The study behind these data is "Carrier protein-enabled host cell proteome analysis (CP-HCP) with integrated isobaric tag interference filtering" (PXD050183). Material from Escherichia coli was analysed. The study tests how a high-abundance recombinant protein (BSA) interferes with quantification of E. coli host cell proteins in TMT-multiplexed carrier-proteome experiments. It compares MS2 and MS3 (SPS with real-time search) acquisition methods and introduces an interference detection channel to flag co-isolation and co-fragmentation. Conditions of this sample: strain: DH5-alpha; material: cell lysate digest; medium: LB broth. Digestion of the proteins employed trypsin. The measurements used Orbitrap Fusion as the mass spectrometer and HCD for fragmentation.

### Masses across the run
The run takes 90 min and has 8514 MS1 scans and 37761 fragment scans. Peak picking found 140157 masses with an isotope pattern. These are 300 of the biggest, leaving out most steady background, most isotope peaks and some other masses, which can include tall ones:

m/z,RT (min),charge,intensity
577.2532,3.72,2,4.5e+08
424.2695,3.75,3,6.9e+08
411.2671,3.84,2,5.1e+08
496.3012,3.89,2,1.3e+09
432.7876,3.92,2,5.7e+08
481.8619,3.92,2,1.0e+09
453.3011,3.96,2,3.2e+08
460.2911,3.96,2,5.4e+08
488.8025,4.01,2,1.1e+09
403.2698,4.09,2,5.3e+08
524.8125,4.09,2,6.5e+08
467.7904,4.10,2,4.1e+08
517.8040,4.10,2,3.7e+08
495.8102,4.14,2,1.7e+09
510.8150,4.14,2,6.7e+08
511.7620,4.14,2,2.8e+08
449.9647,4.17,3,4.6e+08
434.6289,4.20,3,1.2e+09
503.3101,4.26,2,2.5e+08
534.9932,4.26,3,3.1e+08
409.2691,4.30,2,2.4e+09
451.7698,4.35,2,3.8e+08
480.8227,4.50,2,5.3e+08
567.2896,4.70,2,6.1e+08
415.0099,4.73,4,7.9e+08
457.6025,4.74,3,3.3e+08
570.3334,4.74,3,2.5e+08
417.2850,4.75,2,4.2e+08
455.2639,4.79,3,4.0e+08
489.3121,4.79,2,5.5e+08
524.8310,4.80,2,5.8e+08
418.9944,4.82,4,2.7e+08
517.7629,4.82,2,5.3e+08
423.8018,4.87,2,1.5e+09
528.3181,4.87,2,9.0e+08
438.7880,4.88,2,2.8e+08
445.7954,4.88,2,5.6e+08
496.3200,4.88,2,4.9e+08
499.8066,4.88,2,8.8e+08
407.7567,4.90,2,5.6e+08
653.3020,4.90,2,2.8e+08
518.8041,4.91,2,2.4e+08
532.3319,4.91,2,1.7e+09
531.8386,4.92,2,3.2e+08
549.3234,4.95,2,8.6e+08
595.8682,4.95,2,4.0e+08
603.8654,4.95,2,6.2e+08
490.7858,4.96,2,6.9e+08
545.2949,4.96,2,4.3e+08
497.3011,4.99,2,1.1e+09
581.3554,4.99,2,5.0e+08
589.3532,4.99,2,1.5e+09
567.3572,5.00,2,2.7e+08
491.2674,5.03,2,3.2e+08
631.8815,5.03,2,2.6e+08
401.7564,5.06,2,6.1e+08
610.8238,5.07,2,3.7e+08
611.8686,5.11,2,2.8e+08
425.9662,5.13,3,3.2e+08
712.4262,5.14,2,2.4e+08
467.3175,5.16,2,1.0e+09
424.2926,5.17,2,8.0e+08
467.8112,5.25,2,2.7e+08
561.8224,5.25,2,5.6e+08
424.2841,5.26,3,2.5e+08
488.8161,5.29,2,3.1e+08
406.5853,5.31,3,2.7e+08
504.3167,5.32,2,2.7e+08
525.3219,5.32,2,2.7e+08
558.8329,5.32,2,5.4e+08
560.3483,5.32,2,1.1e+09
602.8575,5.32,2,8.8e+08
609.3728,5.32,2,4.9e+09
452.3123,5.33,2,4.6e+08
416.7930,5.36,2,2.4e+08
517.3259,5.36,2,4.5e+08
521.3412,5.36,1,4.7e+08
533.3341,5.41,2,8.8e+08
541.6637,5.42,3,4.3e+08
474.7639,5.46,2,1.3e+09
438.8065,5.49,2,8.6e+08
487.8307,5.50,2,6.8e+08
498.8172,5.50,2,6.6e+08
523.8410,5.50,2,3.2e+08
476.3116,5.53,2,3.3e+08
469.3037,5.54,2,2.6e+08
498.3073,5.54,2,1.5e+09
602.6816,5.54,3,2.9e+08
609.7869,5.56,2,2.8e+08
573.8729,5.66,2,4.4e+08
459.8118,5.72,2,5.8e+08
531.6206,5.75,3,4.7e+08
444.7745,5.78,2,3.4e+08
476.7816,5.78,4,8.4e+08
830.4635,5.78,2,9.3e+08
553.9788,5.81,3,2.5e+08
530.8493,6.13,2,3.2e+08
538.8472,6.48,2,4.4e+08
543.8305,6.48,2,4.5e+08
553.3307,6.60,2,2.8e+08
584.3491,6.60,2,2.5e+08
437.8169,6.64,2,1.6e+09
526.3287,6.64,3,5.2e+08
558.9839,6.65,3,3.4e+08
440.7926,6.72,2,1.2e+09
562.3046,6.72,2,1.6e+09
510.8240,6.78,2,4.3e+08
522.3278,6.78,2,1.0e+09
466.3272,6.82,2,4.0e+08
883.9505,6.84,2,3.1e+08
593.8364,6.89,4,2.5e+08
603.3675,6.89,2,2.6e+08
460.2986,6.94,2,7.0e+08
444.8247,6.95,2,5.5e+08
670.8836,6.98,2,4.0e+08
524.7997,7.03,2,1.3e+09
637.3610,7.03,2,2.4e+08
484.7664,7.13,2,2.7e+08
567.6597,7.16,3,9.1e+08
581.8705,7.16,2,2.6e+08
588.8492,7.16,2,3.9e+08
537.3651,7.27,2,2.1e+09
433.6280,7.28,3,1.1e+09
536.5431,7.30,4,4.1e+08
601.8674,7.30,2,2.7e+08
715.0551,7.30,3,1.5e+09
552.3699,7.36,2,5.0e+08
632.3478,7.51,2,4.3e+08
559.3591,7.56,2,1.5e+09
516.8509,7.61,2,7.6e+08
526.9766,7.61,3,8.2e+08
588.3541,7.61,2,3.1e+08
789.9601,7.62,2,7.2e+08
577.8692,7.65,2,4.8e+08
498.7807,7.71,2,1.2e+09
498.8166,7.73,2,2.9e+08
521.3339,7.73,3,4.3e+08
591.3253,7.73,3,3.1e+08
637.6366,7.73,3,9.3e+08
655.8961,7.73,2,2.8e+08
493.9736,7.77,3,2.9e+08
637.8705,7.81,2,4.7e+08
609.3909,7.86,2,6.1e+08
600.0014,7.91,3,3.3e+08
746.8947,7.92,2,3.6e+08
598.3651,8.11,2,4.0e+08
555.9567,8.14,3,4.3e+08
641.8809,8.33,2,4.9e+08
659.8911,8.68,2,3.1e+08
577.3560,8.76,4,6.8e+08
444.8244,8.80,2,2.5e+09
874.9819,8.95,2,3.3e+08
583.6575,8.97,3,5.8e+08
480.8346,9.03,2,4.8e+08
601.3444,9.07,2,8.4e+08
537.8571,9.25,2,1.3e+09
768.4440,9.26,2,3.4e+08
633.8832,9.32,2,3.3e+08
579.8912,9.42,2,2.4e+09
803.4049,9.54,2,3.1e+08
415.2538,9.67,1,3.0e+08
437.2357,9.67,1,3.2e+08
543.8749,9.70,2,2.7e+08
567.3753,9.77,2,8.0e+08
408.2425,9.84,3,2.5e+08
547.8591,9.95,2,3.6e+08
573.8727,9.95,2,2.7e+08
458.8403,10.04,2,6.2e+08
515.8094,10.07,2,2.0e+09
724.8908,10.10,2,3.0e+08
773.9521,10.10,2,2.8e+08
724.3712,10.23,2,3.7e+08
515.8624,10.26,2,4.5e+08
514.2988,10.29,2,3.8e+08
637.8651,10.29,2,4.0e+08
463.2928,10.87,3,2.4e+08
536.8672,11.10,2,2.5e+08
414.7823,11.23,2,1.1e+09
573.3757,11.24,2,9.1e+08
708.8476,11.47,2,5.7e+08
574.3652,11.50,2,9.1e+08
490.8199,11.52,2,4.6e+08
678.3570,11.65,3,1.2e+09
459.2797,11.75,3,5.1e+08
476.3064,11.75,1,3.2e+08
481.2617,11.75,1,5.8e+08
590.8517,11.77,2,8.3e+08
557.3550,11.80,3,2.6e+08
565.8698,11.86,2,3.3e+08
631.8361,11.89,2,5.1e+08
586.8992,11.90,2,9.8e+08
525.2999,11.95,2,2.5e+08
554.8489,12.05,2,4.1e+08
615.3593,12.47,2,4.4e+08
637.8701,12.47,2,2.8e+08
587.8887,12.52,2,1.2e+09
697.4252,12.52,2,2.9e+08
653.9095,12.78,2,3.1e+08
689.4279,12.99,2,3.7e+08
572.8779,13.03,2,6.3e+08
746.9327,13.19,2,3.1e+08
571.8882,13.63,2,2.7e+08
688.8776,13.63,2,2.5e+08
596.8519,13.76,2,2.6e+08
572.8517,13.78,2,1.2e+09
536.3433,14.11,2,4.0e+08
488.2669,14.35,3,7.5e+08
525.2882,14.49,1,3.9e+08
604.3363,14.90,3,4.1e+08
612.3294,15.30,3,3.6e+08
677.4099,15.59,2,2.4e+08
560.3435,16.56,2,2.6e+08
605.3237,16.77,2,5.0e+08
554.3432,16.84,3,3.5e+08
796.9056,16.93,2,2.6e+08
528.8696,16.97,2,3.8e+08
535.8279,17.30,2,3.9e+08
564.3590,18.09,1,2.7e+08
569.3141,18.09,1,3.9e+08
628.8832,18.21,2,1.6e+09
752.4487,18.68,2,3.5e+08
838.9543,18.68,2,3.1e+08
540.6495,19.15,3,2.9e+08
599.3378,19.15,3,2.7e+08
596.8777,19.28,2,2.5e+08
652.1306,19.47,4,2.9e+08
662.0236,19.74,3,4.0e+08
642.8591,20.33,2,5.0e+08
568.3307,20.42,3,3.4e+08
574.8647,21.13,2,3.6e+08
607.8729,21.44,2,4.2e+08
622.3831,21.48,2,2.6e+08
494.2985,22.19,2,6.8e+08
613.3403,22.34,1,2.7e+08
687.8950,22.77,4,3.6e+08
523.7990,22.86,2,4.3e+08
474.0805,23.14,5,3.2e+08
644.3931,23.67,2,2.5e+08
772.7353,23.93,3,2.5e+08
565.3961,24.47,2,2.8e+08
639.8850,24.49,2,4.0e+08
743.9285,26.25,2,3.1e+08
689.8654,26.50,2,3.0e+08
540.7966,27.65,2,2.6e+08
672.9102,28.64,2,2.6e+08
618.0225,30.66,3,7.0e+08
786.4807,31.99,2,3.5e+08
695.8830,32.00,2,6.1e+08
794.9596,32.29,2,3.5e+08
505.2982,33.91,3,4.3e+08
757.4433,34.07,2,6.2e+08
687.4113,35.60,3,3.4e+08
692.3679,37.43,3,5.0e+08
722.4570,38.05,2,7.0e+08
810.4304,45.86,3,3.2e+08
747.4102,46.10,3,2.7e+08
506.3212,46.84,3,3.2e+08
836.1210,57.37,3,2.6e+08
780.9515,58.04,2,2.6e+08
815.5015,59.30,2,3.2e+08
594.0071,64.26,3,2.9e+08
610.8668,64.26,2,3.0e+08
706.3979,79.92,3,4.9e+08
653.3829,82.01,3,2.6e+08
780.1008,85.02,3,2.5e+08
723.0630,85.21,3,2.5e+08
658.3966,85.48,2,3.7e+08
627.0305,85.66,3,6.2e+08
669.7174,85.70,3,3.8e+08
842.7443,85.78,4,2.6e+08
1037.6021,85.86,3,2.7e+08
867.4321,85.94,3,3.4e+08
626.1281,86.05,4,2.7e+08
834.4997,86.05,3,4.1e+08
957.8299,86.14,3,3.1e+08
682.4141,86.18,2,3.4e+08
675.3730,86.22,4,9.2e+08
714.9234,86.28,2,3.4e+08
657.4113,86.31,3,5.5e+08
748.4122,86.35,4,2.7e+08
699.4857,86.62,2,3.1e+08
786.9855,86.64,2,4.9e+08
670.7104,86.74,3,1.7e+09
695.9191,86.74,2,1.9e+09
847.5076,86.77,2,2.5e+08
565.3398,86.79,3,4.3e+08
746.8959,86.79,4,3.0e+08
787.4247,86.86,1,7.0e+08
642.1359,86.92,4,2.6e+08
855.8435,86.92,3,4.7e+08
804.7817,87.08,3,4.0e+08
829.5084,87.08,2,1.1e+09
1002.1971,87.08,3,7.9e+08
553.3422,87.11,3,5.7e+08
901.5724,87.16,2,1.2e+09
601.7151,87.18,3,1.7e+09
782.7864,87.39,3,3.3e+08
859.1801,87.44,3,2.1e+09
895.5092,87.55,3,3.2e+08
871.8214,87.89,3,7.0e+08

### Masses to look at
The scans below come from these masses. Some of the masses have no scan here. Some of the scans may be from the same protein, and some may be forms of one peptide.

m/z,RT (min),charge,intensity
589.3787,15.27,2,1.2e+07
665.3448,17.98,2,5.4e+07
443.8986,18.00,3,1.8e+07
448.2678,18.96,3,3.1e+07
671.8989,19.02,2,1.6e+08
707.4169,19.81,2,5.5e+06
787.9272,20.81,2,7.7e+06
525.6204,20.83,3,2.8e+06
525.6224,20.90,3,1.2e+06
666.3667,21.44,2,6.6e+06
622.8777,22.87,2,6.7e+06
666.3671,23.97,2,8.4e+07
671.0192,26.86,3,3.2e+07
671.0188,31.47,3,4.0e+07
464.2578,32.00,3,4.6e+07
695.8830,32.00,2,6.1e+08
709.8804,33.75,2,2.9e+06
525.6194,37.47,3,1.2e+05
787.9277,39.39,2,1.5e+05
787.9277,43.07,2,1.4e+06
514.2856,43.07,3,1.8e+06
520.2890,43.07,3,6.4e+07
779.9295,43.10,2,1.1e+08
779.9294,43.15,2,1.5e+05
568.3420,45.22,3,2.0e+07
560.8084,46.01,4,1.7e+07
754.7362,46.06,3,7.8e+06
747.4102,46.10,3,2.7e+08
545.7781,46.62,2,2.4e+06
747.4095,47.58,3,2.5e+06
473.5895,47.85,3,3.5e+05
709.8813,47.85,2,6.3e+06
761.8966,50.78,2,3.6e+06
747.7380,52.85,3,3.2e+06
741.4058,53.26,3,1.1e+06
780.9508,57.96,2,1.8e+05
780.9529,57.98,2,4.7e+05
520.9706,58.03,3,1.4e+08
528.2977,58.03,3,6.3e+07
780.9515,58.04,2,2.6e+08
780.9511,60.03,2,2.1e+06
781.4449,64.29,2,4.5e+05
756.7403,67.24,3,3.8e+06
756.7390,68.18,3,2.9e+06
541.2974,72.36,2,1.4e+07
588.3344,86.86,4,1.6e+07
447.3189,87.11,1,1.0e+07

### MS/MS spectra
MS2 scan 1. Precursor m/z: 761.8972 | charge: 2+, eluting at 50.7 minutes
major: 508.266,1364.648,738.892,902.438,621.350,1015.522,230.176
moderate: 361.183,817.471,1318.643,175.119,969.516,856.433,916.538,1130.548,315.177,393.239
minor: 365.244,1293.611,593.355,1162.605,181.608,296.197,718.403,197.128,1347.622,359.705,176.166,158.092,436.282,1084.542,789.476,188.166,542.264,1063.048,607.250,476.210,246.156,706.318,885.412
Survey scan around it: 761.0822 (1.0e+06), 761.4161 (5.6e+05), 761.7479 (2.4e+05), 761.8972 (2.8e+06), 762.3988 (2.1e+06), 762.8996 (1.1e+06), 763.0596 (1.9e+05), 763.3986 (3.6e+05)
Candidate: (tmt)-YDIPVVMDS(fo)AR (confidence 0.90)
Protein: Tryptophanase (tnaA, P0A853)
Ions assigned:
m/z 158.092: y1-NH3
m/z 175.119: y1
m/z 197.128: int PV
m/z 246.156: y2
m/z 296.197: int PVV
m/z 361.183: y3
m/z 476.210: y4
m/z 542.264: int PVVMD
m/z 593.355: a3
m/z 607.250: y5
m/z 621.350: b3
m/z 706.318: y6
m/z 718.403: b4
m/z 817.471: b5
m/z 885.412: y8-NH3
m/z 902.438: y8
m/z 916.538: b6
m/z 1015.522: y9
m/z 1130.548: y10
m/z 1162.605: b8

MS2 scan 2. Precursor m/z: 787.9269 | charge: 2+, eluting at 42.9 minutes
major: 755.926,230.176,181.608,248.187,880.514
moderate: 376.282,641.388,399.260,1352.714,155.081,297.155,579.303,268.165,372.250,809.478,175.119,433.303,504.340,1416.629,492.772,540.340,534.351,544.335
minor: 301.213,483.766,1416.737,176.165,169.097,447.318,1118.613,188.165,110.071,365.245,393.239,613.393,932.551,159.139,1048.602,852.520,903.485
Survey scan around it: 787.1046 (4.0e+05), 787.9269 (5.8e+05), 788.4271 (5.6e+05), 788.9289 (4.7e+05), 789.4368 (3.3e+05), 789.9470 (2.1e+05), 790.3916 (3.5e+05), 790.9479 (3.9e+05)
Candidate: (tmt)-YADM(ox)LAMSAK(tmt) (confidence 0.50); or (tmt)-YADMLAM(ox)SAK(tmt) (confidence 0.35)
Localization is not certain.
Protein: Tryptophanase (tnaA, P0A853)
Ions assigned (best match):
m/z 365.245: a1
m/z 376.282: y1
m/z 393.239: b1
m/z 447.318: y2
m/z 534.351: y3
m/z 579.303: b3
m/z 755.926: parent-CH4SO 2+
m/z 932.551: y7-CH4SO
m/z 1118.613: y9-CH4SO

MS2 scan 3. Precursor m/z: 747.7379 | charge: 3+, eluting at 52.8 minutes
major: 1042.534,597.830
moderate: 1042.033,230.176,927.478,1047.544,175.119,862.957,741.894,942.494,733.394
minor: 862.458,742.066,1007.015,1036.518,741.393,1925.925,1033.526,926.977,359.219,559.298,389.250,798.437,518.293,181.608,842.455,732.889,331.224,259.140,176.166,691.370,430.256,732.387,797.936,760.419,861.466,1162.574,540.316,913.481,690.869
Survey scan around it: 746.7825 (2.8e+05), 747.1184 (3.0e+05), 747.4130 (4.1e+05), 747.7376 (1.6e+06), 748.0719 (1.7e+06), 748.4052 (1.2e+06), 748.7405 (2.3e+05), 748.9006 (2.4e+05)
Candidate: (tmt)-EAEYK(tmt)DWTIEQ(deam)ITR (confidence 0.99)
Protein: Tryptophanase (tnaA, P0A853)
Ions assigned:
m/z 175.119: y1
m/z 259.140: y2-NH3
m/z 331.224: a1
m/z 359.219: b1
m/z 389.250: y3
m/z 430.256: b2
m/z 518.293: y4
m/z 540.316: b5 2+
m/z 559.298: b3
m/z 597.830: b6 2+
m/z 690.869: b7 2+
m/z 691.370: b7 2+ iso1
m/z 732.387: b8-H2O 2+
m/z 732.889: b8-NH3 2+
m/z 741.393: b8 2+
m/z 741.894: b8 2+ iso1
m/z 742.066: parent-NH3 3+
m/z 760.419: y6
m/z 797.936: b9 2+
m/z 798.437: b9 2+ iso1
m/z 861.466: y7
m/z 862.458: b10 2+
m/z 862.957: b10 2+ iso1
m/z 926.977: b11 2+
m/z 1047.544: y8
m/z 1162.574: y9

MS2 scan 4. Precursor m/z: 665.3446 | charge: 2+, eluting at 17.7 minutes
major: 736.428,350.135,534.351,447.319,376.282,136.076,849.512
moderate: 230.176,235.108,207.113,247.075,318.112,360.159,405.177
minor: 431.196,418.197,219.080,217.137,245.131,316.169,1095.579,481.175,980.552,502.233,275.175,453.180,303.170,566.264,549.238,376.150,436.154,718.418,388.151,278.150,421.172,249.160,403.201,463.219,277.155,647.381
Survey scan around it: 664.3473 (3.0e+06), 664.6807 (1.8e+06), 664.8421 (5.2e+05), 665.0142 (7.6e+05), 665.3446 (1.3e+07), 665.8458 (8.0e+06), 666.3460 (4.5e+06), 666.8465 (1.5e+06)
Candidate: YADMLAMSAK(tmt) (confidence 0.99)
Protein: Tryptophanase (tnaA, P0A853)
Ions assigned:
m/z 136.076: Y immonium
m/z 207.113: a2
m/z 217.137: int ML-CO
m/z 219.080: int MS
m/z 235.108: b2
m/z 245.131: int ML
m/z 247.075: int DM
m/z 316.169: int MLA
m/z 318.112: int ADM
m/z 350.135: b3
m/z 360.159: int DML
m/z 376.282: y1
m/z 403.201: int LAMS
m/z 431.196: int ADML
m/z 447.319: y2
m/z 453.180: a4
m/z 481.175: b4
m/z 534.351: y3
m/z 647.381: y4-H2O
m/z 718.418: y5-H2O
m/z 736.428: y5
m/z 849.512: y6
m/z 980.552: y7
m/z 1095.579: y8

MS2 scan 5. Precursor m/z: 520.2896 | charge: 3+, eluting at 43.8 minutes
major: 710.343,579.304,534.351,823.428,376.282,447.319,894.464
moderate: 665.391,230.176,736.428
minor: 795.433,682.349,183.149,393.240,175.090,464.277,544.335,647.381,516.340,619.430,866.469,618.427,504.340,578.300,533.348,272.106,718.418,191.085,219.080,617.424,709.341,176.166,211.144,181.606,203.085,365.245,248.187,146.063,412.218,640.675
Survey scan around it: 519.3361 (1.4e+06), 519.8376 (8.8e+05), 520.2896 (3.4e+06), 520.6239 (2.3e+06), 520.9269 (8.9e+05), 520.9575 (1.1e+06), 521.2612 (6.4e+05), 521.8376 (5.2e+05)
Compared with scan 4, the neutral mass is about 229.17 Da heavier. Recurring here: that scan's y1, y2, y3 and y5. Shifted by that mass: that scan's b2 to 464.277, b3 to 579.304, b4 to 710.343.
Candidate: (tmt)-YADMLAMSAK(tmt) (confidence 0.99)
Protein: Tryptophanase (tnaA, P0A853)
Ions assigned:
m/z 365.245: a1
m/z 376.282: y1
m/z 393.240: b1
m/z 447.319: y2
m/z 464.277: b2
m/z 516.340: y3-H2O
m/z 534.351: y3
m/z 579.304: b3
m/z 647.381: y4-H2O
m/z 665.391: y4
m/z 682.349: a4
m/z 710.343: b4
m/z 718.418: y5-H2O
m/z 736.428: y5
m/z 795.433: a5
m/z 823.428: b5
m/z 866.469: a6
m/z 894.464: b6

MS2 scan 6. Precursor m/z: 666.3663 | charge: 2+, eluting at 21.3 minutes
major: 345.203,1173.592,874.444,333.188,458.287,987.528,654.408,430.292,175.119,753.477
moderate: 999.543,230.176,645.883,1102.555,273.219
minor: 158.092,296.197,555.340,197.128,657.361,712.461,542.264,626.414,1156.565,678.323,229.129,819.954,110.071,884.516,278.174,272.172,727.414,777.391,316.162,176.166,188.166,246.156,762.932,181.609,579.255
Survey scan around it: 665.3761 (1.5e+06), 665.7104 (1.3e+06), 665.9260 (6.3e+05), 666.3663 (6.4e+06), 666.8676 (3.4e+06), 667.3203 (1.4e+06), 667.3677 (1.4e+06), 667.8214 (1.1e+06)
Candidate: (tmt)-DIPVVMDSAR (confidence 0.99)
Protein: Tryptophanase (tnaA, P0A853)
Ions assigned:
m/z 158.092: y1-NH3
m/z 175.119: y1
m/z 197.128: int PV
m/z 229.129: y2-NH3
m/z 246.156: y2
m/z 296.197: int PVV
m/z 316.162: y3-NH3
m/z 333.188: y3
m/z 542.264: int PVVMD
m/z 579.255: y5
m/z 654.408: b4
m/z 657.361: parent-H2O 2+
m/z 678.323: y6
m/z 753.477: b5
m/z 777.391: y7
m/z 874.444: y8
m/z 884.516: b6
m/z 987.528: y9
m/z 999.543: b7

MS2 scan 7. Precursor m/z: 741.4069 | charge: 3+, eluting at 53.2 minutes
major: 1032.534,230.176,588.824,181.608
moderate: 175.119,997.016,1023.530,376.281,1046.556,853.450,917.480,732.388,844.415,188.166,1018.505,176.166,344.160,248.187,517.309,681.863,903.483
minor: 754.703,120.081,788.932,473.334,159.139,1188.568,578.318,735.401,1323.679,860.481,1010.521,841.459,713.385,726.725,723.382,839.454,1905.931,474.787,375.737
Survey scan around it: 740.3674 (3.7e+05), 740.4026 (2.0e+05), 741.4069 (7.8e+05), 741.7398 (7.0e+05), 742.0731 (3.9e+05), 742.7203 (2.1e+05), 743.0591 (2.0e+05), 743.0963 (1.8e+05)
Candidate: (tmt)-E(-h2o)AEYK(tmt)DWTIEQITR (confidence 0.40); or (tmt)-EAE(-h2o)YK(tmt)DWTIEQITR (confidence 0.40); or (tmt)-EAEYK(tmt)D(-h2o)WTIEQITR (confidence 0.05)
Localization is not certain.
Protein: Tryptophanase (tnaA, P0A853)
Ions assigned (best match):
m/z 175.119: y1
m/z 517.309: y4
m/z 588.824: b6 2+
m/z 681.863: b7 2+
m/z 723.382: b8-H2O 2+
m/z 732.388: b8 2+
m/z 735.401: parent-H2O 3+
m/z 788.932: b9 2+
m/z 841.459: y11 2+
m/z 853.450: b10 2+
m/z 860.481: y7
m/z 917.480: b11 2+
m/z 1046.556: y8

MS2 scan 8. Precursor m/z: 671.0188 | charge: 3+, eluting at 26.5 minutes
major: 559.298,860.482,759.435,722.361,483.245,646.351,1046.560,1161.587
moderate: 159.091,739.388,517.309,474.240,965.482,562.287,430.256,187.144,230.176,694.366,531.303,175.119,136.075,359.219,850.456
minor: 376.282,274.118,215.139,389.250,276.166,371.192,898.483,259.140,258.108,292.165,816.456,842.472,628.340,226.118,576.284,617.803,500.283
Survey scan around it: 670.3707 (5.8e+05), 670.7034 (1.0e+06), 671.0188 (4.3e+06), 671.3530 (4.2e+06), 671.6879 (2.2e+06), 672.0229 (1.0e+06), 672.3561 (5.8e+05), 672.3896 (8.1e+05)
Candidate: EAEYK(tmt)DWTIEQITR (confidence 0.99)
Protein: Tryptophanase (tnaA, P0A853)
Ions assigned:
m/z 136.075: Y immonium
m/z 159.091: W immonium
m/z 175.119: y1
m/z 187.144: int TI-CO
m/z 215.139: int TI
m/z 258.108: int EQ
m/z 259.140: y2-NH3
m/z 276.166: y2
m/z 371.192: int IEQ
m/z 389.250: y3
m/z 474.240: b6-H2O 2+
m/z 483.245: b6 2+
m/z 500.283: y4-NH3
m/z 517.309: y4
m/z 576.284: b7 2+
m/z 617.803: b8-H2O 2+
m/z 628.340: y5-H2O
m/z 646.351: y5
m/z 759.435: y6
m/z 842.472: y7-H2O
m/z 850.456: b5
m/z 860.482: y7
m/z 965.482: b6
m/z 1046.560: y8
m/z 1161.587: y9

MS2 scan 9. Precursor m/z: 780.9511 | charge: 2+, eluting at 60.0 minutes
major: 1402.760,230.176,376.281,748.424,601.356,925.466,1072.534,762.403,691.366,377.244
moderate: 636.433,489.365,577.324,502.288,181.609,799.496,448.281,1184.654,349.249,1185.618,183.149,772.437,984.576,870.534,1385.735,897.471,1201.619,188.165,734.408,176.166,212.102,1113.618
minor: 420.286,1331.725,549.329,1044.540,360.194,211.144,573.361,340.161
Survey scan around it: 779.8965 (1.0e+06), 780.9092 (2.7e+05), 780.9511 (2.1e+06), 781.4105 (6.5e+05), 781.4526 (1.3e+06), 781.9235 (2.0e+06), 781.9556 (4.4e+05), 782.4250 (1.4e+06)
Candidate: (tmt)-FAENAYFIK(tmt) (confidence 0.99)
Protein: Tryptophanase (tnaA, P0A853)
Ions assigned:
m/z 349.249: a1
m/z 376.281: y1
m/z 377.244: b1
m/z 420.286: a2
m/z 448.281: b2
m/z 489.365: y2
m/z 549.329: a3
m/z 577.324: b3
m/z 636.433: y3
m/z 691.366: b4
m/z 734.408: a5
m/z 762.403: b5
m/z 772.437: parent-NH3 2+
m/z 799.496: y4
m/z 870.534: y5
m/z 897.471: a6
m/z 925.466: b6
m/z 984.576: y6
m/z 1044.540: a7
m/z 1072.534: b7
m/z 1113.618: y7
m/z 1184.654: y8
m/z 1185.618: b8

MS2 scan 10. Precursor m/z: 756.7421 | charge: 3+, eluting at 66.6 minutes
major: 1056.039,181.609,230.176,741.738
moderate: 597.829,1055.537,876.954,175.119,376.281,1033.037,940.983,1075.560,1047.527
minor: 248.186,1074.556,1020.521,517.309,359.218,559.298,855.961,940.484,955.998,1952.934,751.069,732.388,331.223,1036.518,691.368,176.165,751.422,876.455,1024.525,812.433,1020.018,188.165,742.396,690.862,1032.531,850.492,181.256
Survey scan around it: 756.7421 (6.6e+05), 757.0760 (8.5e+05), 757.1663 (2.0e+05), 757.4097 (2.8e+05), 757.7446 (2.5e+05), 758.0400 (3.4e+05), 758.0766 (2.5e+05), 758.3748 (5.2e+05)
Against scan 3, the neutral mass is about 27.01 Da heavier. Shared peaks include that scan's b1, b3, b6 2+, b7 2+ and y1. Moved by the same mass, divided by the ion's charge: that scan's b11 2+ to 940.484, y8 to 1074.556.
Candidate: (tmt)-EAEYK(tmt)DWT(fo)IEQITR (confidence 0.85); or another sequence or form (confidence 0.15)
Protein: Tryptophanase (tnaA, P0A853)
Ions assigned:
m/z 175.119: y1
m/z 331.223: a1
m/z 359.218: b1
m/z 517.309: y4
m/z 559.298: b3
m/z 597.829: b6 2+
m/z 690.862: b7 2+
m/z 691.368: b7 2+ iso1
m/z 742.396: y6-NH3
m/z 751.069: parent-NH3 3+
m/z 876.455: b10 2+
m/z 940.484: b11 2+
m/z 940.983: b11 2+ iso1
m/z 1047.527: b13 2+
m/z 1074.556: y8
m/z 1075.560: y8 iso1

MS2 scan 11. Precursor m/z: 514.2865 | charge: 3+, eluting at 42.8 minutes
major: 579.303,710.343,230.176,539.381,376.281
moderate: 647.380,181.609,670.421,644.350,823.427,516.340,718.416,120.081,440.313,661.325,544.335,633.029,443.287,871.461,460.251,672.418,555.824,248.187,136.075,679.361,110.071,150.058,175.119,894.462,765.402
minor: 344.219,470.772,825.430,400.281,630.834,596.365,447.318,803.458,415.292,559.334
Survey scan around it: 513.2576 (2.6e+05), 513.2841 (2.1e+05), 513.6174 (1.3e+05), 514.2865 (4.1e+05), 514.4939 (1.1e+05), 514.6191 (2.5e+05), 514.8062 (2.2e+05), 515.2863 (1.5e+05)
Compared with scan 5, this peptide measures about 18.01 Da lighter. The peaks in common include scan 5's b3, b4, b5, b6, y1 and y2. Moved by the same mass: scan 5's y3 to 516.340, y4 to 647.380, y5 to 718.416.
Candidate: (tmt)-YADMLAMS(-h2o)AK(tmt) (confidence 0.90)
Protein: Tryptophanase (tnaA, P0A853)
Ions assigned:
m/z 136.075: Y immonium
m/z 376.281: y1
m/z 447.318: y2
m/z 516.340: y3
m/z 579.303: b3
m/z 647.380: y4
m/z 710.343: b4
m/z 718.416: y5
m/z 823.427: b5
m/z 894.462: b6

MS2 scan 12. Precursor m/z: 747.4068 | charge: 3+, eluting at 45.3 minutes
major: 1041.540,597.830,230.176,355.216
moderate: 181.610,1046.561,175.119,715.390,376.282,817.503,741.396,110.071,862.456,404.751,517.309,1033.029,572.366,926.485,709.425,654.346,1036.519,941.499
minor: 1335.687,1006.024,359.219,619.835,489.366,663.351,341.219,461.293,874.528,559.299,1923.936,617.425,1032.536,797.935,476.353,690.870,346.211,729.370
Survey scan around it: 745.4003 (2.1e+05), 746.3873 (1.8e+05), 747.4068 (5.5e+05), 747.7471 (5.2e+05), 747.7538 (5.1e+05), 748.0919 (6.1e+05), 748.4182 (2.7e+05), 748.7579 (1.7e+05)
Relative to scan 8, the neutral mass is about 229.16 Da heavier. Shared peaks include scan 8's y1, y4 and y8. Shifted by that mass, divided by the ion's charge: scan 8's b6 2+ to 597.830, b7 2+ to 690.870.
Candidate: (tmt)-EAEYK(tmt)DWTIEQITR (confidence 0.99)
Protein: Tryptophanase (tnaA, P0A853)
Ions assigned:
m/z 175.119: y1
m/z 359.219: b1
m/z 517.309: y4
m/z 559.299: b3
m/z 597.830: b6 2+
m/z 690.870: b7 2+
m/z 741.396: b8 2+
m/z 797.935: b9 2+
m/z 862.456: b10 2+
m/z 926.485: b11 2+
m/z 941.499: y13 2+
m/z 1046.561: y8
Apparently also in the isolation window: (tmt)-QLTHVLSDDSVAEQLK(tmt) [z=3] - y2 489.366, b3 572.366, y3 617.425, b4 709.425, y5 817.503

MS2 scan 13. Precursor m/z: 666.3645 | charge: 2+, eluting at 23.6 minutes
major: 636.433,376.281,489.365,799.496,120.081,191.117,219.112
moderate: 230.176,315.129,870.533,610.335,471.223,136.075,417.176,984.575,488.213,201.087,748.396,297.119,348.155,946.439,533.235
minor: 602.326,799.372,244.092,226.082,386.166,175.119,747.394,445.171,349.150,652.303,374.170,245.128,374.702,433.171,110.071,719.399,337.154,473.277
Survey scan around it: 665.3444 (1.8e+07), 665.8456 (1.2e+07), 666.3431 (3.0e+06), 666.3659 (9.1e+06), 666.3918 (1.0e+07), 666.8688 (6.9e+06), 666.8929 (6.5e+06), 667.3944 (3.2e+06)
Against scan 9, the neutral mass is about 229.17 Da lighter. Shared peaks include that scan's y1, y2, y3, y4, y5 and y6. Moved by the same mass: scan 9's b2 to 219.112, b3 to 348.155, b5 to 533.235.
Candidate: FAENAYFIK(tmt) (confidence 0.99)
Protein: Tryptophanase (tnaA, P0A853)
Ions assigned:
m/z 120.081: F immonium
m/z 136.075: Y immonium
m/z 191.117: a2
m/z 201.087: int AE
m/z 219.112: b2
m/z 226.082: int EN-H2O
m/z 244.092: int EN
m/z 297.119: int AEN-H2O
m/z 315.129: int AEN
m/z 348.155: b3
m/z 349.150: int NAY
m/z 376.281: y1
m/z 386.166: int AENA
m/z 445.171: b4-NH3
m/z 489.365: y2
m/z 533.235: b5
m/z 636.433: y3
m/z 799.496: y4
m/z 870.533: y5
m/z 984.575: y6

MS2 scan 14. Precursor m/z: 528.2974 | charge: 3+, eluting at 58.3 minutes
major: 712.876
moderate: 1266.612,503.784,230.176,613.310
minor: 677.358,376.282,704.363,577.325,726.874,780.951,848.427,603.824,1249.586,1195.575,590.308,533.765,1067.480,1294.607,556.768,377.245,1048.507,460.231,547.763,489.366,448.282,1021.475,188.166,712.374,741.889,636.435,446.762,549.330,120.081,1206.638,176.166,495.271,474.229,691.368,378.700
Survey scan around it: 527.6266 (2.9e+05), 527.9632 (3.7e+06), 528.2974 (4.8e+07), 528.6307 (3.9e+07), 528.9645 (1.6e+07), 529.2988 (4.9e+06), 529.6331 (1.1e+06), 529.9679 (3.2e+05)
Candidate: none found

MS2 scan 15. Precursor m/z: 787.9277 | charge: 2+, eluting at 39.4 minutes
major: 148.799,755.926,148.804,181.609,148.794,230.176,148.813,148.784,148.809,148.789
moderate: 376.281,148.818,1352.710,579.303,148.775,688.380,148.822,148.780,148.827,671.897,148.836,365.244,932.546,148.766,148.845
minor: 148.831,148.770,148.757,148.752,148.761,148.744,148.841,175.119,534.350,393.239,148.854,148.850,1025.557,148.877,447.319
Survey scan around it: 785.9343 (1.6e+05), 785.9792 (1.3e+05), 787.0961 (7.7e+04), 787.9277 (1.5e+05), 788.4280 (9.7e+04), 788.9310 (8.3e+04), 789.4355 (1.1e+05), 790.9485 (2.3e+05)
Compared with scan 5, this peptide measures about 15.99 Da heavier. Shared peaks include scan 5's b1, b3, y1, y2 and y3.
Candidate: (tmt)-YADM(ox)LAMSAK(tmt) (confidence 0.55); or (tmt)-YADMLAM(ox)SAK(tmt) (confidence 0.35)
Localization is not certain.
Protein: Tryptophanase (tnaA, P0A853)
Ions assigned (best match):
m/z 365.244: a1
m/z 376.281: y1
m/z 393.239: b1
m/z 447.319: y2
m/z 534.350: y3
m/z 579.303: b3

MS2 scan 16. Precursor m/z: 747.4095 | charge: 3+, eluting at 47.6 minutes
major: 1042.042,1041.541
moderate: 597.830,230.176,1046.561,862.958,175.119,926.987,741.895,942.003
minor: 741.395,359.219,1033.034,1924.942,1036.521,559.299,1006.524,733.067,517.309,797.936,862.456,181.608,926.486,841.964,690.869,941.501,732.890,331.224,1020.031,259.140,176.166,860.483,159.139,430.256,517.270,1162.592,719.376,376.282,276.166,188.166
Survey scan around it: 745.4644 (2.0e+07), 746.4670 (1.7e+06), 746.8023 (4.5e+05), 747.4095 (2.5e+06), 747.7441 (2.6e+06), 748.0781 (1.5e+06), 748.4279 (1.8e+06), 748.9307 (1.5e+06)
Same precursor as scan 12, but 2 min later. Shared peaks include scan 12's b8 2+, b9 2+, b10 2+, b11 2+, y1, y4, y8 and y13 2+.
Candidate: (tmt)-EAEYK(tmt)DWTIEQITR (confidence 0.99)
Protein: Tryptophanase (tnaA, P0A853)
Ions assigned:
m/z 175.119: y1
m/z 259.140: y2-NH3
m/z 276.166: y2
m/z 331.224: a1
m/z 359.219: b1
m/z 430.256: b2
m/z 517.309: y4
m/z 559.299: b3
m/z 597.830: b6 2+
m/z 690.869: b7 2+
m/z 732.890: b8-NH3 2+
m/z 741.395: b8 2+
m/z 741.895: b8 2+ iso1
m/z 797.936: b9 2+
m/z 860.483: y7
m/z 862.456: b10 2+
m/z 862.958: b10 2+ iso1
m/z 926.486: b11 2+
m/z 926.987: b11 2+ iso1
m/z 941.501: y13 2+
m/z 942.003: y13 2+ iso1
m/z 1046.561: y8

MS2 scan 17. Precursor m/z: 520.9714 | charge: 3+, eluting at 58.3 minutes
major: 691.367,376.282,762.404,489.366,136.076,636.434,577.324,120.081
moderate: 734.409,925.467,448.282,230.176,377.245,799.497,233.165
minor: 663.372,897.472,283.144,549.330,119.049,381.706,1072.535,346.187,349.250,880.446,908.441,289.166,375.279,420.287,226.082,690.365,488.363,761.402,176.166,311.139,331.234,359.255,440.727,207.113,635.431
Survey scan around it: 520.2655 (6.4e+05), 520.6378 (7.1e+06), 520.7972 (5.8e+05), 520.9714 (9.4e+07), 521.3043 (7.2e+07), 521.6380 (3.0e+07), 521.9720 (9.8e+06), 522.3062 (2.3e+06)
Same neutral mass as scan 9, in a different charge state, but 2 min earlier. Shared peaks include scan 9's b4, b5, b6, b7, y1, y2, y3 and y4.
Candidate: (tmt)-FAENAYFIK(tmt) (confidence 0.99)
Protein: Tryptophanase (tnaA, P0A853)
Ions assigned:
m/z 120.081: F immonium
m/z 136.076: Y immonium
m/z 349.250: a1
m/z 359.255: y1-NH3
m/z 376.282: y1
m/z 377.245: b1
m/z 420.287: a2
m/z 448.282: b2
m/z 489.366: y2
m/z 549.330: a3
m/z 577.324: b3
m/z 636.434: y3
m/z 663.372: a4
m/z 691.367: b4
m/z 734.409: a5
m/z 762.404: b5
m/z 799.497: y4
m/z 897.472: a6
m/z 908.441: b6-NH3
m/z 925.467: b6
m/z 1072.535: b7

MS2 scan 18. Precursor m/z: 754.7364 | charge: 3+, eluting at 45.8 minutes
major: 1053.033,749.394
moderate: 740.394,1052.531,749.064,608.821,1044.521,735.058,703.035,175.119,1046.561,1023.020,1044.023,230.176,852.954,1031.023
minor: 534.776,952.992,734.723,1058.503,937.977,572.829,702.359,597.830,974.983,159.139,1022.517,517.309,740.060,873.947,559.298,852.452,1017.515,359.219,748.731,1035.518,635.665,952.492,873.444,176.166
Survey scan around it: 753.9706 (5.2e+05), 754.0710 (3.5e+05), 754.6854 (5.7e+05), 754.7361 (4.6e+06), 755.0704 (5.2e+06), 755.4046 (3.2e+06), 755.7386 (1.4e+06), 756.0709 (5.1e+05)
Candidate: (tmt)-EAEYK(tmt)DWTIEQITR and a sodium ion in place of a proton (+21.982 Da), position not fixed by the fragments (confidence 0.40); or another sequence or form (confidence 0.60)
Protein: Tryptophanase (tnaA, P0A853), if the peptide is right
Ions assigned:
m/z 175.119: y1
m/z 359.219: b1
m/z 517.309: y4
m/z 559.298: b3
m/z 608.821: b6 2+
m/z 748.731: parent-H2O 3+
m/z 749.064: parent-NH3 3+
m/z 749.394: parent-NH3 3+ iso1
m/z 852.452: y11 2+
m/z 873.444: b10 2+
m/z 873.947: b10 2+ iso1
m/z 952.492: y13 2+
m/z 952.992: y13 2+ iso1
m/z 1035.518: b13-H2O 2+
m/z 1044.521: b13 2+
m/z 1046.561: y8

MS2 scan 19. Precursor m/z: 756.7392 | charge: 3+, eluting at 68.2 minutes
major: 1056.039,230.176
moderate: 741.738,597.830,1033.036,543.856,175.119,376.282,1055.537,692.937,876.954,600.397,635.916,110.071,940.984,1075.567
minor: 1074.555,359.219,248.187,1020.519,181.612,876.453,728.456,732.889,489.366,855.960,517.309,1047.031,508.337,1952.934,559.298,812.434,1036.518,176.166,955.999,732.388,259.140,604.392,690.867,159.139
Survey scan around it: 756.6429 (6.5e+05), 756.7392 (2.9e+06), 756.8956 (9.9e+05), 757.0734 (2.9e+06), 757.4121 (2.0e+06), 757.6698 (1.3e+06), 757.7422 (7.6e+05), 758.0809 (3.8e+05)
Candidate: (tmt)-EAEYK(tmt)DWT(fo)IEQITR (confidence 0.40); or another sequence or form (confidence 0.60)
Protein: Tryptophanase (tnaA, P0A853), if the peptide is right
Ions assigned:
m/z 175.119: y1
m/z 259.140: y2-NH3
m/z 359.219: b1
m/z 517.309: y4
m/z 559.298: b3
m/z 597.830: b6 2+
m/z 690.867: b7 2+
m/z 876.453: b10 2+
m/z 876.954: b10 2+ iso1
m/z 1074.555: y8
m/z 1075.567: y8 iso1

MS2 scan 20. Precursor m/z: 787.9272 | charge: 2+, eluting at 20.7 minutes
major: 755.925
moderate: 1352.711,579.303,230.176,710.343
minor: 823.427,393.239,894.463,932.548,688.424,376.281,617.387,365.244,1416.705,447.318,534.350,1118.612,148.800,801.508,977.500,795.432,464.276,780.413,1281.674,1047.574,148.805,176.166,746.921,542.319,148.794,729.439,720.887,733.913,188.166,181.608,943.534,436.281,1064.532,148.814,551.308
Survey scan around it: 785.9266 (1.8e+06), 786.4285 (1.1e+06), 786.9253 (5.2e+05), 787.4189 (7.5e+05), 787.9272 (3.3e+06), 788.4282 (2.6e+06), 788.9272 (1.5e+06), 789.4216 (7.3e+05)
Relative to scan 5, the neutral mass is about 15.99 Da heavier. The peaks in common include scan 5's b2, b3, b4, b5, b6, y1, y2 and y3.
Candidate: (tmt)-YADMLAM(ox)SAK(tmt) (confidence 0.99)
Protein: Tryptophanase (tnaA, P0A853)
Ions assigned:
m/z 365.244: a1
m/z 376.281: y1
m/z 393.239: b1
m/z 436.281: a2
m/z 447.318: y2
m/z 464.276: b2
m/z 534.350: y3
m/z 551.308: a3
m/z 579.303: b3
m/z 617.387: y4-CH4SO
m/z 688.424: y5-CH4SO
m/z 710.343: b4
m/z 755.925: parent-CH4SO 2+
m/z 795.432: a5
m/z 801.508: y6-CH4SO
m/z 823.427: b5
m/z 894.463: b6
m/z 932.548: y7-CH4SO
m/z 977.500: b7-CH4SO

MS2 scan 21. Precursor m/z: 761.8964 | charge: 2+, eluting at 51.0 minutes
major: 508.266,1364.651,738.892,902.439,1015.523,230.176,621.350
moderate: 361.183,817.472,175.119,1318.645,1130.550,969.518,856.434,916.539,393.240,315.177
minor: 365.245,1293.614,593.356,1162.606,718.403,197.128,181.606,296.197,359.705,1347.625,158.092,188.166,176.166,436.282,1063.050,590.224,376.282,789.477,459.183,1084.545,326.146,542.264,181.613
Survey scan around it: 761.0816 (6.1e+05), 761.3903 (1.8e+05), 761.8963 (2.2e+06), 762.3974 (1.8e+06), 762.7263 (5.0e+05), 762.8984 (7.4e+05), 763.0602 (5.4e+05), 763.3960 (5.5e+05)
The same precursor as scan 1 and at about the same time. The peaks in common include that scan's b5, b6, b8, y1, y3, y8, y9 and y10.
Candidate: (tmt)-YDIPVVMDS(fo)AR (confidence 0.90)
Protein: Tryptophanase (tnaA, P0A853)
Ions assigned:
m/z 158.092: y1-NH3
m/z 175.119: y1
m/z 197.128: int PV
m/z 296.197: int PVV
m/z 361.183: y3
m/z 365.245: a1
m/z 393.240: b1
m/z 459.183: y4-NH3
m/z 508.266: b2
m/z 542.264: int PVVMD
m/z 590.224: y5-NH3
m/z 593.356: a3
m/z 621.350: b3
m/z 718.403: b4
m/z 789.477: a5
m/z 817.472: b5
m/z 902.439: y8
m/z 916.539: b6
m/z 1015.523: y9
m/z 1130.550: y10
m/z 1162.606: b8

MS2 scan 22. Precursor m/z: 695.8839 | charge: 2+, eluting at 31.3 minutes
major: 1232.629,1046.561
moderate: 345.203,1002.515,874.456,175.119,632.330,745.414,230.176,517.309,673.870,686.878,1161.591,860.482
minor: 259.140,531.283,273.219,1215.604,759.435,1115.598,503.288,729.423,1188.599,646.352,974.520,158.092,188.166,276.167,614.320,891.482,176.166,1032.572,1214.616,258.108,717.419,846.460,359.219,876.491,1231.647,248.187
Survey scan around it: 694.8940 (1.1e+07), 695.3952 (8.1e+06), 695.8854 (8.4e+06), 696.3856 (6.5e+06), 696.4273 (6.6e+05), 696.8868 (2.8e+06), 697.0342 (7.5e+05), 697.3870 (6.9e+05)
Against scan 8, this peptide measures about 620.28 Da lighter. Shared peaks include that scan's y1, y2, y4, y5, y6, y7 and y8. Moved by the same mass: scan 8's b6 to 345.203 (b1 here).
Candidate: (tmt)-DWTIEQITR (confidence 0.99)
Protein: Tryptophanase (tnaA, P0A853)
Ions assigned:
m/z 158.092: y1-NH3
m/z 175.119: y1
m/z 258.108: int EQ
m/z 259.140: y2-NH3
m/z 276.167: y2
m/z 345.203: b1
m/z 503.288: a2
m/z 517.309: y4
m/z 531.283: b2
m/z 614.320: b3-H2O
m/z 632.330: b3
m/z 646.352: y5
m/z 686.878: parent-H2O 2+
m/z 717.419: a4
m/z 745.414: b4
m/z 759.435: y6
m/z 846.460: a5
m/z 860.482: y7
m/z 874.456: b5
m/z 974.520: a6
m/z 1002.515: b6
m/z 1046.561: y8
m/z 1115.598: b7

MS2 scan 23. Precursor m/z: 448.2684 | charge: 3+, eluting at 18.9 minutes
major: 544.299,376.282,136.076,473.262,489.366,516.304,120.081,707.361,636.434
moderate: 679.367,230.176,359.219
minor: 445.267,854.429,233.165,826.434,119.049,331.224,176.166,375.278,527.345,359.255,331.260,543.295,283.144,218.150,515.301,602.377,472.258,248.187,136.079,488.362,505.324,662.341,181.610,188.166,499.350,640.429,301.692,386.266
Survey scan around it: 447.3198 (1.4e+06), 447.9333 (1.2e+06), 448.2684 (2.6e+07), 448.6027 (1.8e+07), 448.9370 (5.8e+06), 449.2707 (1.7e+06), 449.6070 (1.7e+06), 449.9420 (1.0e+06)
Relative to scan 13, this peptide measures about 11.07 Da heavier. The peaks in common include scan 13's y1, y2 and y3. Shifted by that mass: scan 13's b3 to 359.219 (b1 here), b5 to 544.299 (b3 here).
Candidate: (tmt)-ENAYFIK(tmt) (confidence 0.99)
Protein: Tryptophanase (tnaA, P0A853)
Ions assigned:
m/z 120.081: F immonium
m/z 136.076: Y immonium
m/z 331.224: a1
m/z 359.219: b1
m/z 359.255: y1-NH3
m/z 376.282: y1
m/z 445.267: a2
m/z 473.262: b2
m/z 489.366: y2
m/z 516.304: a3
m/z 544.299: b3
m/z 636.434: y3
m/z 679.367: a4
m/z 707.361: b4
m/z 826.434: a5
m/z 854.429: b5

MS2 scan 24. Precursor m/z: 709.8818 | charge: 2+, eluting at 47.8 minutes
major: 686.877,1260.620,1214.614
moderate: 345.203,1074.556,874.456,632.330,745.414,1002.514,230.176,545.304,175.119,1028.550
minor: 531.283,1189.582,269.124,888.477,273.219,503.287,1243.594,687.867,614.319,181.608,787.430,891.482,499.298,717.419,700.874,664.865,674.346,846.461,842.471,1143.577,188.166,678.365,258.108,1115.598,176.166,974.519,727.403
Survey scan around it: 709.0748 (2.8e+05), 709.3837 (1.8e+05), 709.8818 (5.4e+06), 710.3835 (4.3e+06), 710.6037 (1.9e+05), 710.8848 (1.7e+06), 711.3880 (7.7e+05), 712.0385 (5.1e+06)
Compared with scan 22, this peptide measures about 28.00 Da heavier. Shared peaks include that scan's b1, b2, b3, b4, b5, b6, b7 and y1. Moved by the same mass: scan 22's y4 to 545.304, y5 to 674.346, y6 to 787.430, y7 to 888.477, y8 to 1074.556.
Candidate: (tmt)-DWTIEQIT(fo)R (confidence 0.90)
Protein: Tryptophanase (tnaA, P0A853)
Ions assigned:
m/z 175.119: y1
m/z 258.108: int EQ
m/z 345.203: b1
m/z 503.287: a2
m/z 531.283: b2
m/z 545.304: y4
m/z 614.319: b3-H2O
m/z 632.330: b3
m/z 674.346: y5
m/z 700.874: parent-H2O 2+
m/z 717.419: a4
m/z 727.403: b4-H2O
m/z 745.414: b4
m/z 787.430: y6
m/z 846.461: a5
m/z 874.456: b5
m/z 888.477: y7
m/z 974.519: a6
m/z 1002.514: b6
m/z 1074.556: y8
m/z 1115.598: b7

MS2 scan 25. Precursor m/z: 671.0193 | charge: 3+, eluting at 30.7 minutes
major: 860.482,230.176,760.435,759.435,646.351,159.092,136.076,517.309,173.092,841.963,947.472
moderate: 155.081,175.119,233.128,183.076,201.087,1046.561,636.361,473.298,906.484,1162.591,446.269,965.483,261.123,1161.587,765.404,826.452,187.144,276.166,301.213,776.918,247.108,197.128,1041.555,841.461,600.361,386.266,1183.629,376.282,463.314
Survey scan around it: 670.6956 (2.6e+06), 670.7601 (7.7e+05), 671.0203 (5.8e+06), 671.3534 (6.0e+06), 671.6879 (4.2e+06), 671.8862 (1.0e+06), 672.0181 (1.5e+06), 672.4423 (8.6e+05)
Same precursor as scan 8, but 4 min later. Shared peaks include scan 8's y1, y2, y4, y5, y6, y7, y8 and y9.
Candidate: EAEYK(tmt)DWTIEQITR (confidence 0.99)
Protein: Tryptophanase (tnaA, P0A853)
Ions assigned:
m/z 136.076: Y immonium
m/z 159.092: W immonium
m/z 173.092: a2
m/z 175.119: y1
m/z 183.076: b2-H2O
m/z 201.087: b2
m/z 276.166: y2
m/z 517.309: y4
m/z 646.351: y5
m/z 759.435: y6
m/z 841.461: y11 2+
m/z 860.482: y7
m/z 947.472: b6-H2O
m/z 965.483: b6
m/z 1046.561: y8
m/z 1161.587: y9
m/z 1162.591: y9 iso1

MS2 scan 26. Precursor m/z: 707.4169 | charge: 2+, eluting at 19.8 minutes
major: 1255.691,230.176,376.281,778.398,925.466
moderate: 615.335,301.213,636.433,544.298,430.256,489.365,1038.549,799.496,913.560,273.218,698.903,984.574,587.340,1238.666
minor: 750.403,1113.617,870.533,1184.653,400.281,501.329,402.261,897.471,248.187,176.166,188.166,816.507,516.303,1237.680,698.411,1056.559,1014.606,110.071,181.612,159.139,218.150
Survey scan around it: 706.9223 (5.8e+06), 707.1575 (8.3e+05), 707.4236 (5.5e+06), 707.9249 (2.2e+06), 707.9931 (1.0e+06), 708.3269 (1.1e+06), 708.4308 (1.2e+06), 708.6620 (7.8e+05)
Relative to scan 23, the neutral mass is about 71.04 Da heavier. Recurring here: scan 23's y1, y2 and y3. Shifted by that mass: scan 23's b1 to 430.256 (b2 here), b2 to 544.298 (b3 here), b3 to 615.335 (b4 here), b4 to 778.398 (b5 here), b5 to 925.466 (b6 here).
Candidate: (tmt)-AENAYFIK(tmt) (confidence 0.99)
Protein: Tryptophanase (tnaA, P0A853)
Ions assigned:
m/z 273.218: a1
m/z 301.213: b1
m/z 376.281: y1
m/z 402.261: a2
m/z 430.256: b2
m/z 489.365: y2
m/z 516.303: a3
m/z 544.298: b3
m/z 587.340: a4
m/z 615.335: b4
m/z 636.433: y3
m/z 698.411: parent-H2O 2+
m/z 698.903: parent-NH3 2+
m/z 750.403: a5
m/z 778.398: b5
m/z 799.496: y4
m/z 870.533: y5
m/z 897.471: a6
m/z 925.466: b6
m/z 984.574: y6
m/z 1038.549: b7
m/z 1113.617: y7

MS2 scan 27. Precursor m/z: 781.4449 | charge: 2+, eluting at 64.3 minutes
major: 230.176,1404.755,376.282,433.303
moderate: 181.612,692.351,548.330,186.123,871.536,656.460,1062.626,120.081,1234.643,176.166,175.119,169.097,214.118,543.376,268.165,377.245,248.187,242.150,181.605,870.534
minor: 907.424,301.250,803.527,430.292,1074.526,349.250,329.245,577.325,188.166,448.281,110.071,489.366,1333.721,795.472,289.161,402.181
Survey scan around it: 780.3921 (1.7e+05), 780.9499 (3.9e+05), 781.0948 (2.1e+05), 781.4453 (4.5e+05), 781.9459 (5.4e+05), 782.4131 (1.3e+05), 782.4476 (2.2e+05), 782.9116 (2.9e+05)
Against scan 17, this peptide measures about 0.98 Da heavier. The peaks in common include that scan's b1, b2, b3, y1 and y2. Moved by the same mass: scan 17's b4 to 692.351.
Candidate: (tmt)-FAEN(deam)AYFIK(tmt) (confidence 0.98)
Protein: Tryptophanase (tnaA, P0A853)
Ions assigned:
m/z 120.081: F immonium
m/z 349.250: a1
m/z 376.282: y1
m/z 377.245: b1
m/z 448.281: b2
m/z 489.366: y2
m/z 577.325: b3
m/z 692.351: b4
m/z 870.534: y5

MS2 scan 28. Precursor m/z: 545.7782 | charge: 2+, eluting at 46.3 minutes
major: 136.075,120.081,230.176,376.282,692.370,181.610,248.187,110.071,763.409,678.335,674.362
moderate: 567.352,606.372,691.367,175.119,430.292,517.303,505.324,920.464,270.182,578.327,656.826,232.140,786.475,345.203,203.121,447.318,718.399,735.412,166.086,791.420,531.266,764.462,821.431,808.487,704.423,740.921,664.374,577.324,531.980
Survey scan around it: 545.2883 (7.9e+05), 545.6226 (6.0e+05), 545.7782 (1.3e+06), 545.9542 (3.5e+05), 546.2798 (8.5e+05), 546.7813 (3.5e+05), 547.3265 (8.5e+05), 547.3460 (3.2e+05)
Candidate: (tmt)-FAENAYF (confidence 0.30); or another sequence or form (confidence 0.70)
Protein: Tryptophanase (tnaA, P0A853), if the peptide is right
Ions assigned:
m/z 120.081: F immonium
m/z 136.075: Y immonium
m/z 166.086: y1
m/z 577.324: b3
m/z 691.367: b4

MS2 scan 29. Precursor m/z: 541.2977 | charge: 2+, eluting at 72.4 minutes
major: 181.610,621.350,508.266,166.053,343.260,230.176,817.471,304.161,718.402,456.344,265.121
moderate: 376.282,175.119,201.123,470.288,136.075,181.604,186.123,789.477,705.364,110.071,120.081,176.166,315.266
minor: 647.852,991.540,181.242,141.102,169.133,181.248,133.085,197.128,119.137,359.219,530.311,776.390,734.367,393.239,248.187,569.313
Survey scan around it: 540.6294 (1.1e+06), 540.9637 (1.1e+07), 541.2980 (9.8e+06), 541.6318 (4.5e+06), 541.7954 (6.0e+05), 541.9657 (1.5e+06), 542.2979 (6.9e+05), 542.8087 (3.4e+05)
Compared with scan 21, this peptide measures about 441.20 Da lighter. Shared peaks include scan 21's b1, b2, b3, b4 and b5.
Candidate: (tmt)-YDIPVVM(ox) (confidence 0.99)
Protein: Tryptophanase (tnaA, P0A853)
Ions assigned:
m/z 136.075: Y immonium
m/z 166.053: y1
m/z 201.123: y2-CH4SO
m/z 265.121: y2
m/z 393.239: b1
m/z 508.266: b2
m/z 621.350: b3
m/z 718.402: b4
m/z 789.477: a5
m/z 817.471: b5

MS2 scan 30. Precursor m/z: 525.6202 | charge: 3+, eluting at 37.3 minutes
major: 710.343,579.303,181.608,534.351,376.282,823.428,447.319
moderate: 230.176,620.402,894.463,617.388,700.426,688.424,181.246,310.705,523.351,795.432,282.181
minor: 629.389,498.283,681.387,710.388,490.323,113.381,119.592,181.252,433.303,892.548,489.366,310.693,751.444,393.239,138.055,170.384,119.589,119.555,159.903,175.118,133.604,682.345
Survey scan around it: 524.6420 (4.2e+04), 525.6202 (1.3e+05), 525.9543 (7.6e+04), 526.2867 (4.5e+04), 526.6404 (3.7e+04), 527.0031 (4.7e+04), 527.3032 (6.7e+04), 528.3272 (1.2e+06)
The same neutral mass as scan 20, at another charge, but 17 min later. The peaks in common include that scan's b1, b3, b4, b5, b6, y1, y2 and y3.
Candidate: (tmt)-YADMLAM(ox)SAK(tmt) (confidence 0.99)
Protein: Tryptophanase (tnaA, P0A853)
Ions assigned:
m/z 376.282: y1
m/z 393.239: b1
m/z 447.319: y2
m/z 534.351: y3
m/z 579.303: b3
m/z 617.388: y4-CH4SO
m/z 681.387: y4
m/z 682.345: a4
m/z 688.424: y5-CH4SO
m/z 710.343: b4
m/z 795.432: a5
m/z 823.428: b5
m/z 894.463: b6

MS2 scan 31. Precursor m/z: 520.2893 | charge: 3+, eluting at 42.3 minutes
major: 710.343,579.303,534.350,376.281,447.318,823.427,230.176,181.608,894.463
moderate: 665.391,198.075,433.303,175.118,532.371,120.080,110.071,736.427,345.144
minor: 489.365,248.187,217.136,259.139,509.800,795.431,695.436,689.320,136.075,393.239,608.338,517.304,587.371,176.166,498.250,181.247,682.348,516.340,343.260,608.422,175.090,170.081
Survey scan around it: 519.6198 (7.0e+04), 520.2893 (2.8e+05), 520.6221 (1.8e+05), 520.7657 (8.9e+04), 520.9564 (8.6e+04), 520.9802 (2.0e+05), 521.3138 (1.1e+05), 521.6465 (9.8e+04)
The same precursor as scan 5, but 2 min earlier. The peaks in common include scan 5's b4, b5, b6, y1, y2, y3, y4 and y5.
Candidate: (tmt)-YADMLAMSAK(tmt) (confidence 0.99)
Protein: Tryptophanase (tnaA, P0A853)
Ions assigned:
m/z 136.075: Y immonium
m/z 376.281: y1
m/z 393.239: b1
m/z 447.318: y2
m/z 516.340: y3-H2O
m/z 534.350: y3
m/z 579.303: b3
m/z 665.391: y4
m/z 682.348: a4
m/z 710.343: b4
m/z 736.427: y5
m/z 795.431: a5
m/z 823.427: b5
m/z 894.463: b6

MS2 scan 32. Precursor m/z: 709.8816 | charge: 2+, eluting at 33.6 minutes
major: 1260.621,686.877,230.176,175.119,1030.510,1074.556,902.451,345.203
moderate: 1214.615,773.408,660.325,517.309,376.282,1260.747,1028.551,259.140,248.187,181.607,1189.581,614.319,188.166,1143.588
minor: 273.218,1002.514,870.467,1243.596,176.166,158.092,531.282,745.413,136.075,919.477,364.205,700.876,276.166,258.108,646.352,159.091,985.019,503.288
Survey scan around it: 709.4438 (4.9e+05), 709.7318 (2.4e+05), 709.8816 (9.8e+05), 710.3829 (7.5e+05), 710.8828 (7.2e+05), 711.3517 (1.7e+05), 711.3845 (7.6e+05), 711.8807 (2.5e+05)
Same precursor as scan 24, but 14 min earlier. A modification may sit on another residue here, which would move the fragments between the two sites. Shared peaks include scan 24's b1, b2, y1 and y8.
Candidate: (tmt)-DWT(fo)IEQITR (confidence 0.90)
Protein: Tryptophanase (tnaA, P0A853)
Ions assigned:
m/z 158.092: y1-NH3
m/z 159.091: W immonium
m/z 175.119: y1
m/z 258.108: int EQ
m/z 259.140: y2-NH3
m/z 276.166: y2
m/z 345.203: b1
m/z 503.288: a2
m/z 517.309: y4
m/z 531.282: b2
m/z 646.352: y5
m/z 660.325: b3
m/z 700.876: parent-H2O 2+
m/z 745.413: a4
m/z 773.408: b4
m/z 870.467: y7-H2O
m/z 902.451: b5
m/z 1002.514: a6
m/z 1030.510: b6
m/z 1074.556: y8
m/z 1143.588: b7

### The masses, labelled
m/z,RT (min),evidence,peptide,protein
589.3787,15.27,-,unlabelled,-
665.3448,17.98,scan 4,YADMLAMSAK(tmt),tnaA
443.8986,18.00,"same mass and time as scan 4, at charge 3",YADMLAMSAK(tmt),tnaA
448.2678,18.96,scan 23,(tmt)-ENAYFIK(tmt),tnaA
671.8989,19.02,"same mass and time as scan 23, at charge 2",(tmt)-ENAYFIK(tmt),tnaA
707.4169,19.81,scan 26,(tmt)-AENAYFIK(tmt),tnaA
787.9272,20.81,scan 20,(tmt)-YADMLAM(ox)SAK(tmt),tnaA
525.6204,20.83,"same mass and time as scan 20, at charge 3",(tmt)-YADMLAM(ox)SAK(tmt),tnaA
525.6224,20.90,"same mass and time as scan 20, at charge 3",(tmt)-YADMLAM(ox)SAK(tmt),tnaA
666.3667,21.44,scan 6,(tmt)-DIPVVMDSAR,tnaA
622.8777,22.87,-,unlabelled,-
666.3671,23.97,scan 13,FAENAYFIK(tmt),tnaA
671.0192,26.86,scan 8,EAEYK(tmt)DWTIEQITR,tnaA
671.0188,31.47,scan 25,EAEYK(tmt)DWTIEQITR,tnaA
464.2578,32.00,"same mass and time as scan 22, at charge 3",(tmt)-DWTIEQITR,tnaA
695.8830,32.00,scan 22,(tmt)-DWTIEQITR,tnaA
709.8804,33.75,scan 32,(tmt)-DWT(fo)IEQITR,tnaA
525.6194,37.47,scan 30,(tmt)-YADMLAM(ox)SAK(tmt),tnaA
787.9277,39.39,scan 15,(tmt)-YADM(ox)LAMSAK(tmt) (site uncertain),tnaA
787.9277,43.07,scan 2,(tmt)-YADM(ox)LAMSAK(tmt) (site uncertain),tnaA
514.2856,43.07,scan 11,(tmt)-YADMLAMS(-h2o)AK(tmt),tnaA
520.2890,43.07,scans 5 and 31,(tmt)-YADMLAMSAK(tmt),tnaA
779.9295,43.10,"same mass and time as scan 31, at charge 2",(tmt)-YADMLAMSAK(tmt),tnaA
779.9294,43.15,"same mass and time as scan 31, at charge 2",(tmt)-YADMLAMSAK(tmt),tnaA
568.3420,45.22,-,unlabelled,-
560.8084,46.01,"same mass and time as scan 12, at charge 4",(tmt)-EAEYK(tmt)DWTIEQITR,tnaA
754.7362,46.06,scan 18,(tmt)-EAEYK(tmt)DWTIEQITR with a sodium ion in place of a proton (+21.982 Da); the site is not settled (only a guess),"tnaA, if the peptide is right"
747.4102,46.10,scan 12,(tmt)-EAEYK(tmt)DWTIEQITR,tnaA
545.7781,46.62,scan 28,(tmt)-FAENAYF (only a guess),"tnaA, if the peptide is right"
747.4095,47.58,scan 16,(tmt)-EAEYK(tmt)DWTIEQITR,tnaA
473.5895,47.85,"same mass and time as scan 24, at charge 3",(tmt)-DWTIEQIT(fo)R,tnaA
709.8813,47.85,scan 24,(tmt)-DWTIEQIT(fo)R,tnaA
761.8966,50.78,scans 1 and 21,(tmt)-YDIPVVMDS(fo)AR,tnaA
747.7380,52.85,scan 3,(tmt)-EAEYK(tmt)DWTIEQ(deam)ITR,tnaA
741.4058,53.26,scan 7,(tmt)-E(-h2o)AEYK(tmt)DWTIEQITR (site uncertain),tnaA
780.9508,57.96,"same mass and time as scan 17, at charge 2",(tmt)-FAENAYFIK(tmt),tnaA
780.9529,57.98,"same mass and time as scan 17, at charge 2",(tmt)-FAENAYFIK(tmt),tnaA
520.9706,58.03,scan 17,(tmt)-FAENAYFIK(tmt),tnaA
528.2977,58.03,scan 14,unlabelled,-
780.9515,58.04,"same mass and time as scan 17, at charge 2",(tmt)-FAENAYFIK(tmt),tnaA
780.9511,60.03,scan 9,(tmt)-FAENAYFIK(tmt),tnaA
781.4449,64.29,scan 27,(tmt)-FAEN(deam)AYFIK(tmt),tnaA
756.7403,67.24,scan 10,(tmt)-EAEYK(tmt)DWT(fo)IEQITR,tnaA
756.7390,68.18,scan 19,(tmt)-EAEYK(tmt)DWT(fo)IEQITR (only a guess),"tnaA, if the peptide is right"
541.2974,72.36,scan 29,(tmt)-YDIPVVM(ox),tnaA
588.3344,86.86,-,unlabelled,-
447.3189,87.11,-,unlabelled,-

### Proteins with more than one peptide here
- Scans 1, 2, 3, 4, 5, 6, 7, 8, 9, 10, 11, 12, 13, 15, 16, 17, 20, 21, 22, 23, 24, 25, 26, 27, 29, 30, 31 and 32: 9 peptides of Tryptophanase (tnaA, P0A853). These scans cover residues 220-239, 242-255 and 260-269 of its 471 residues. Scans 18, 19 and 28 may belong here too.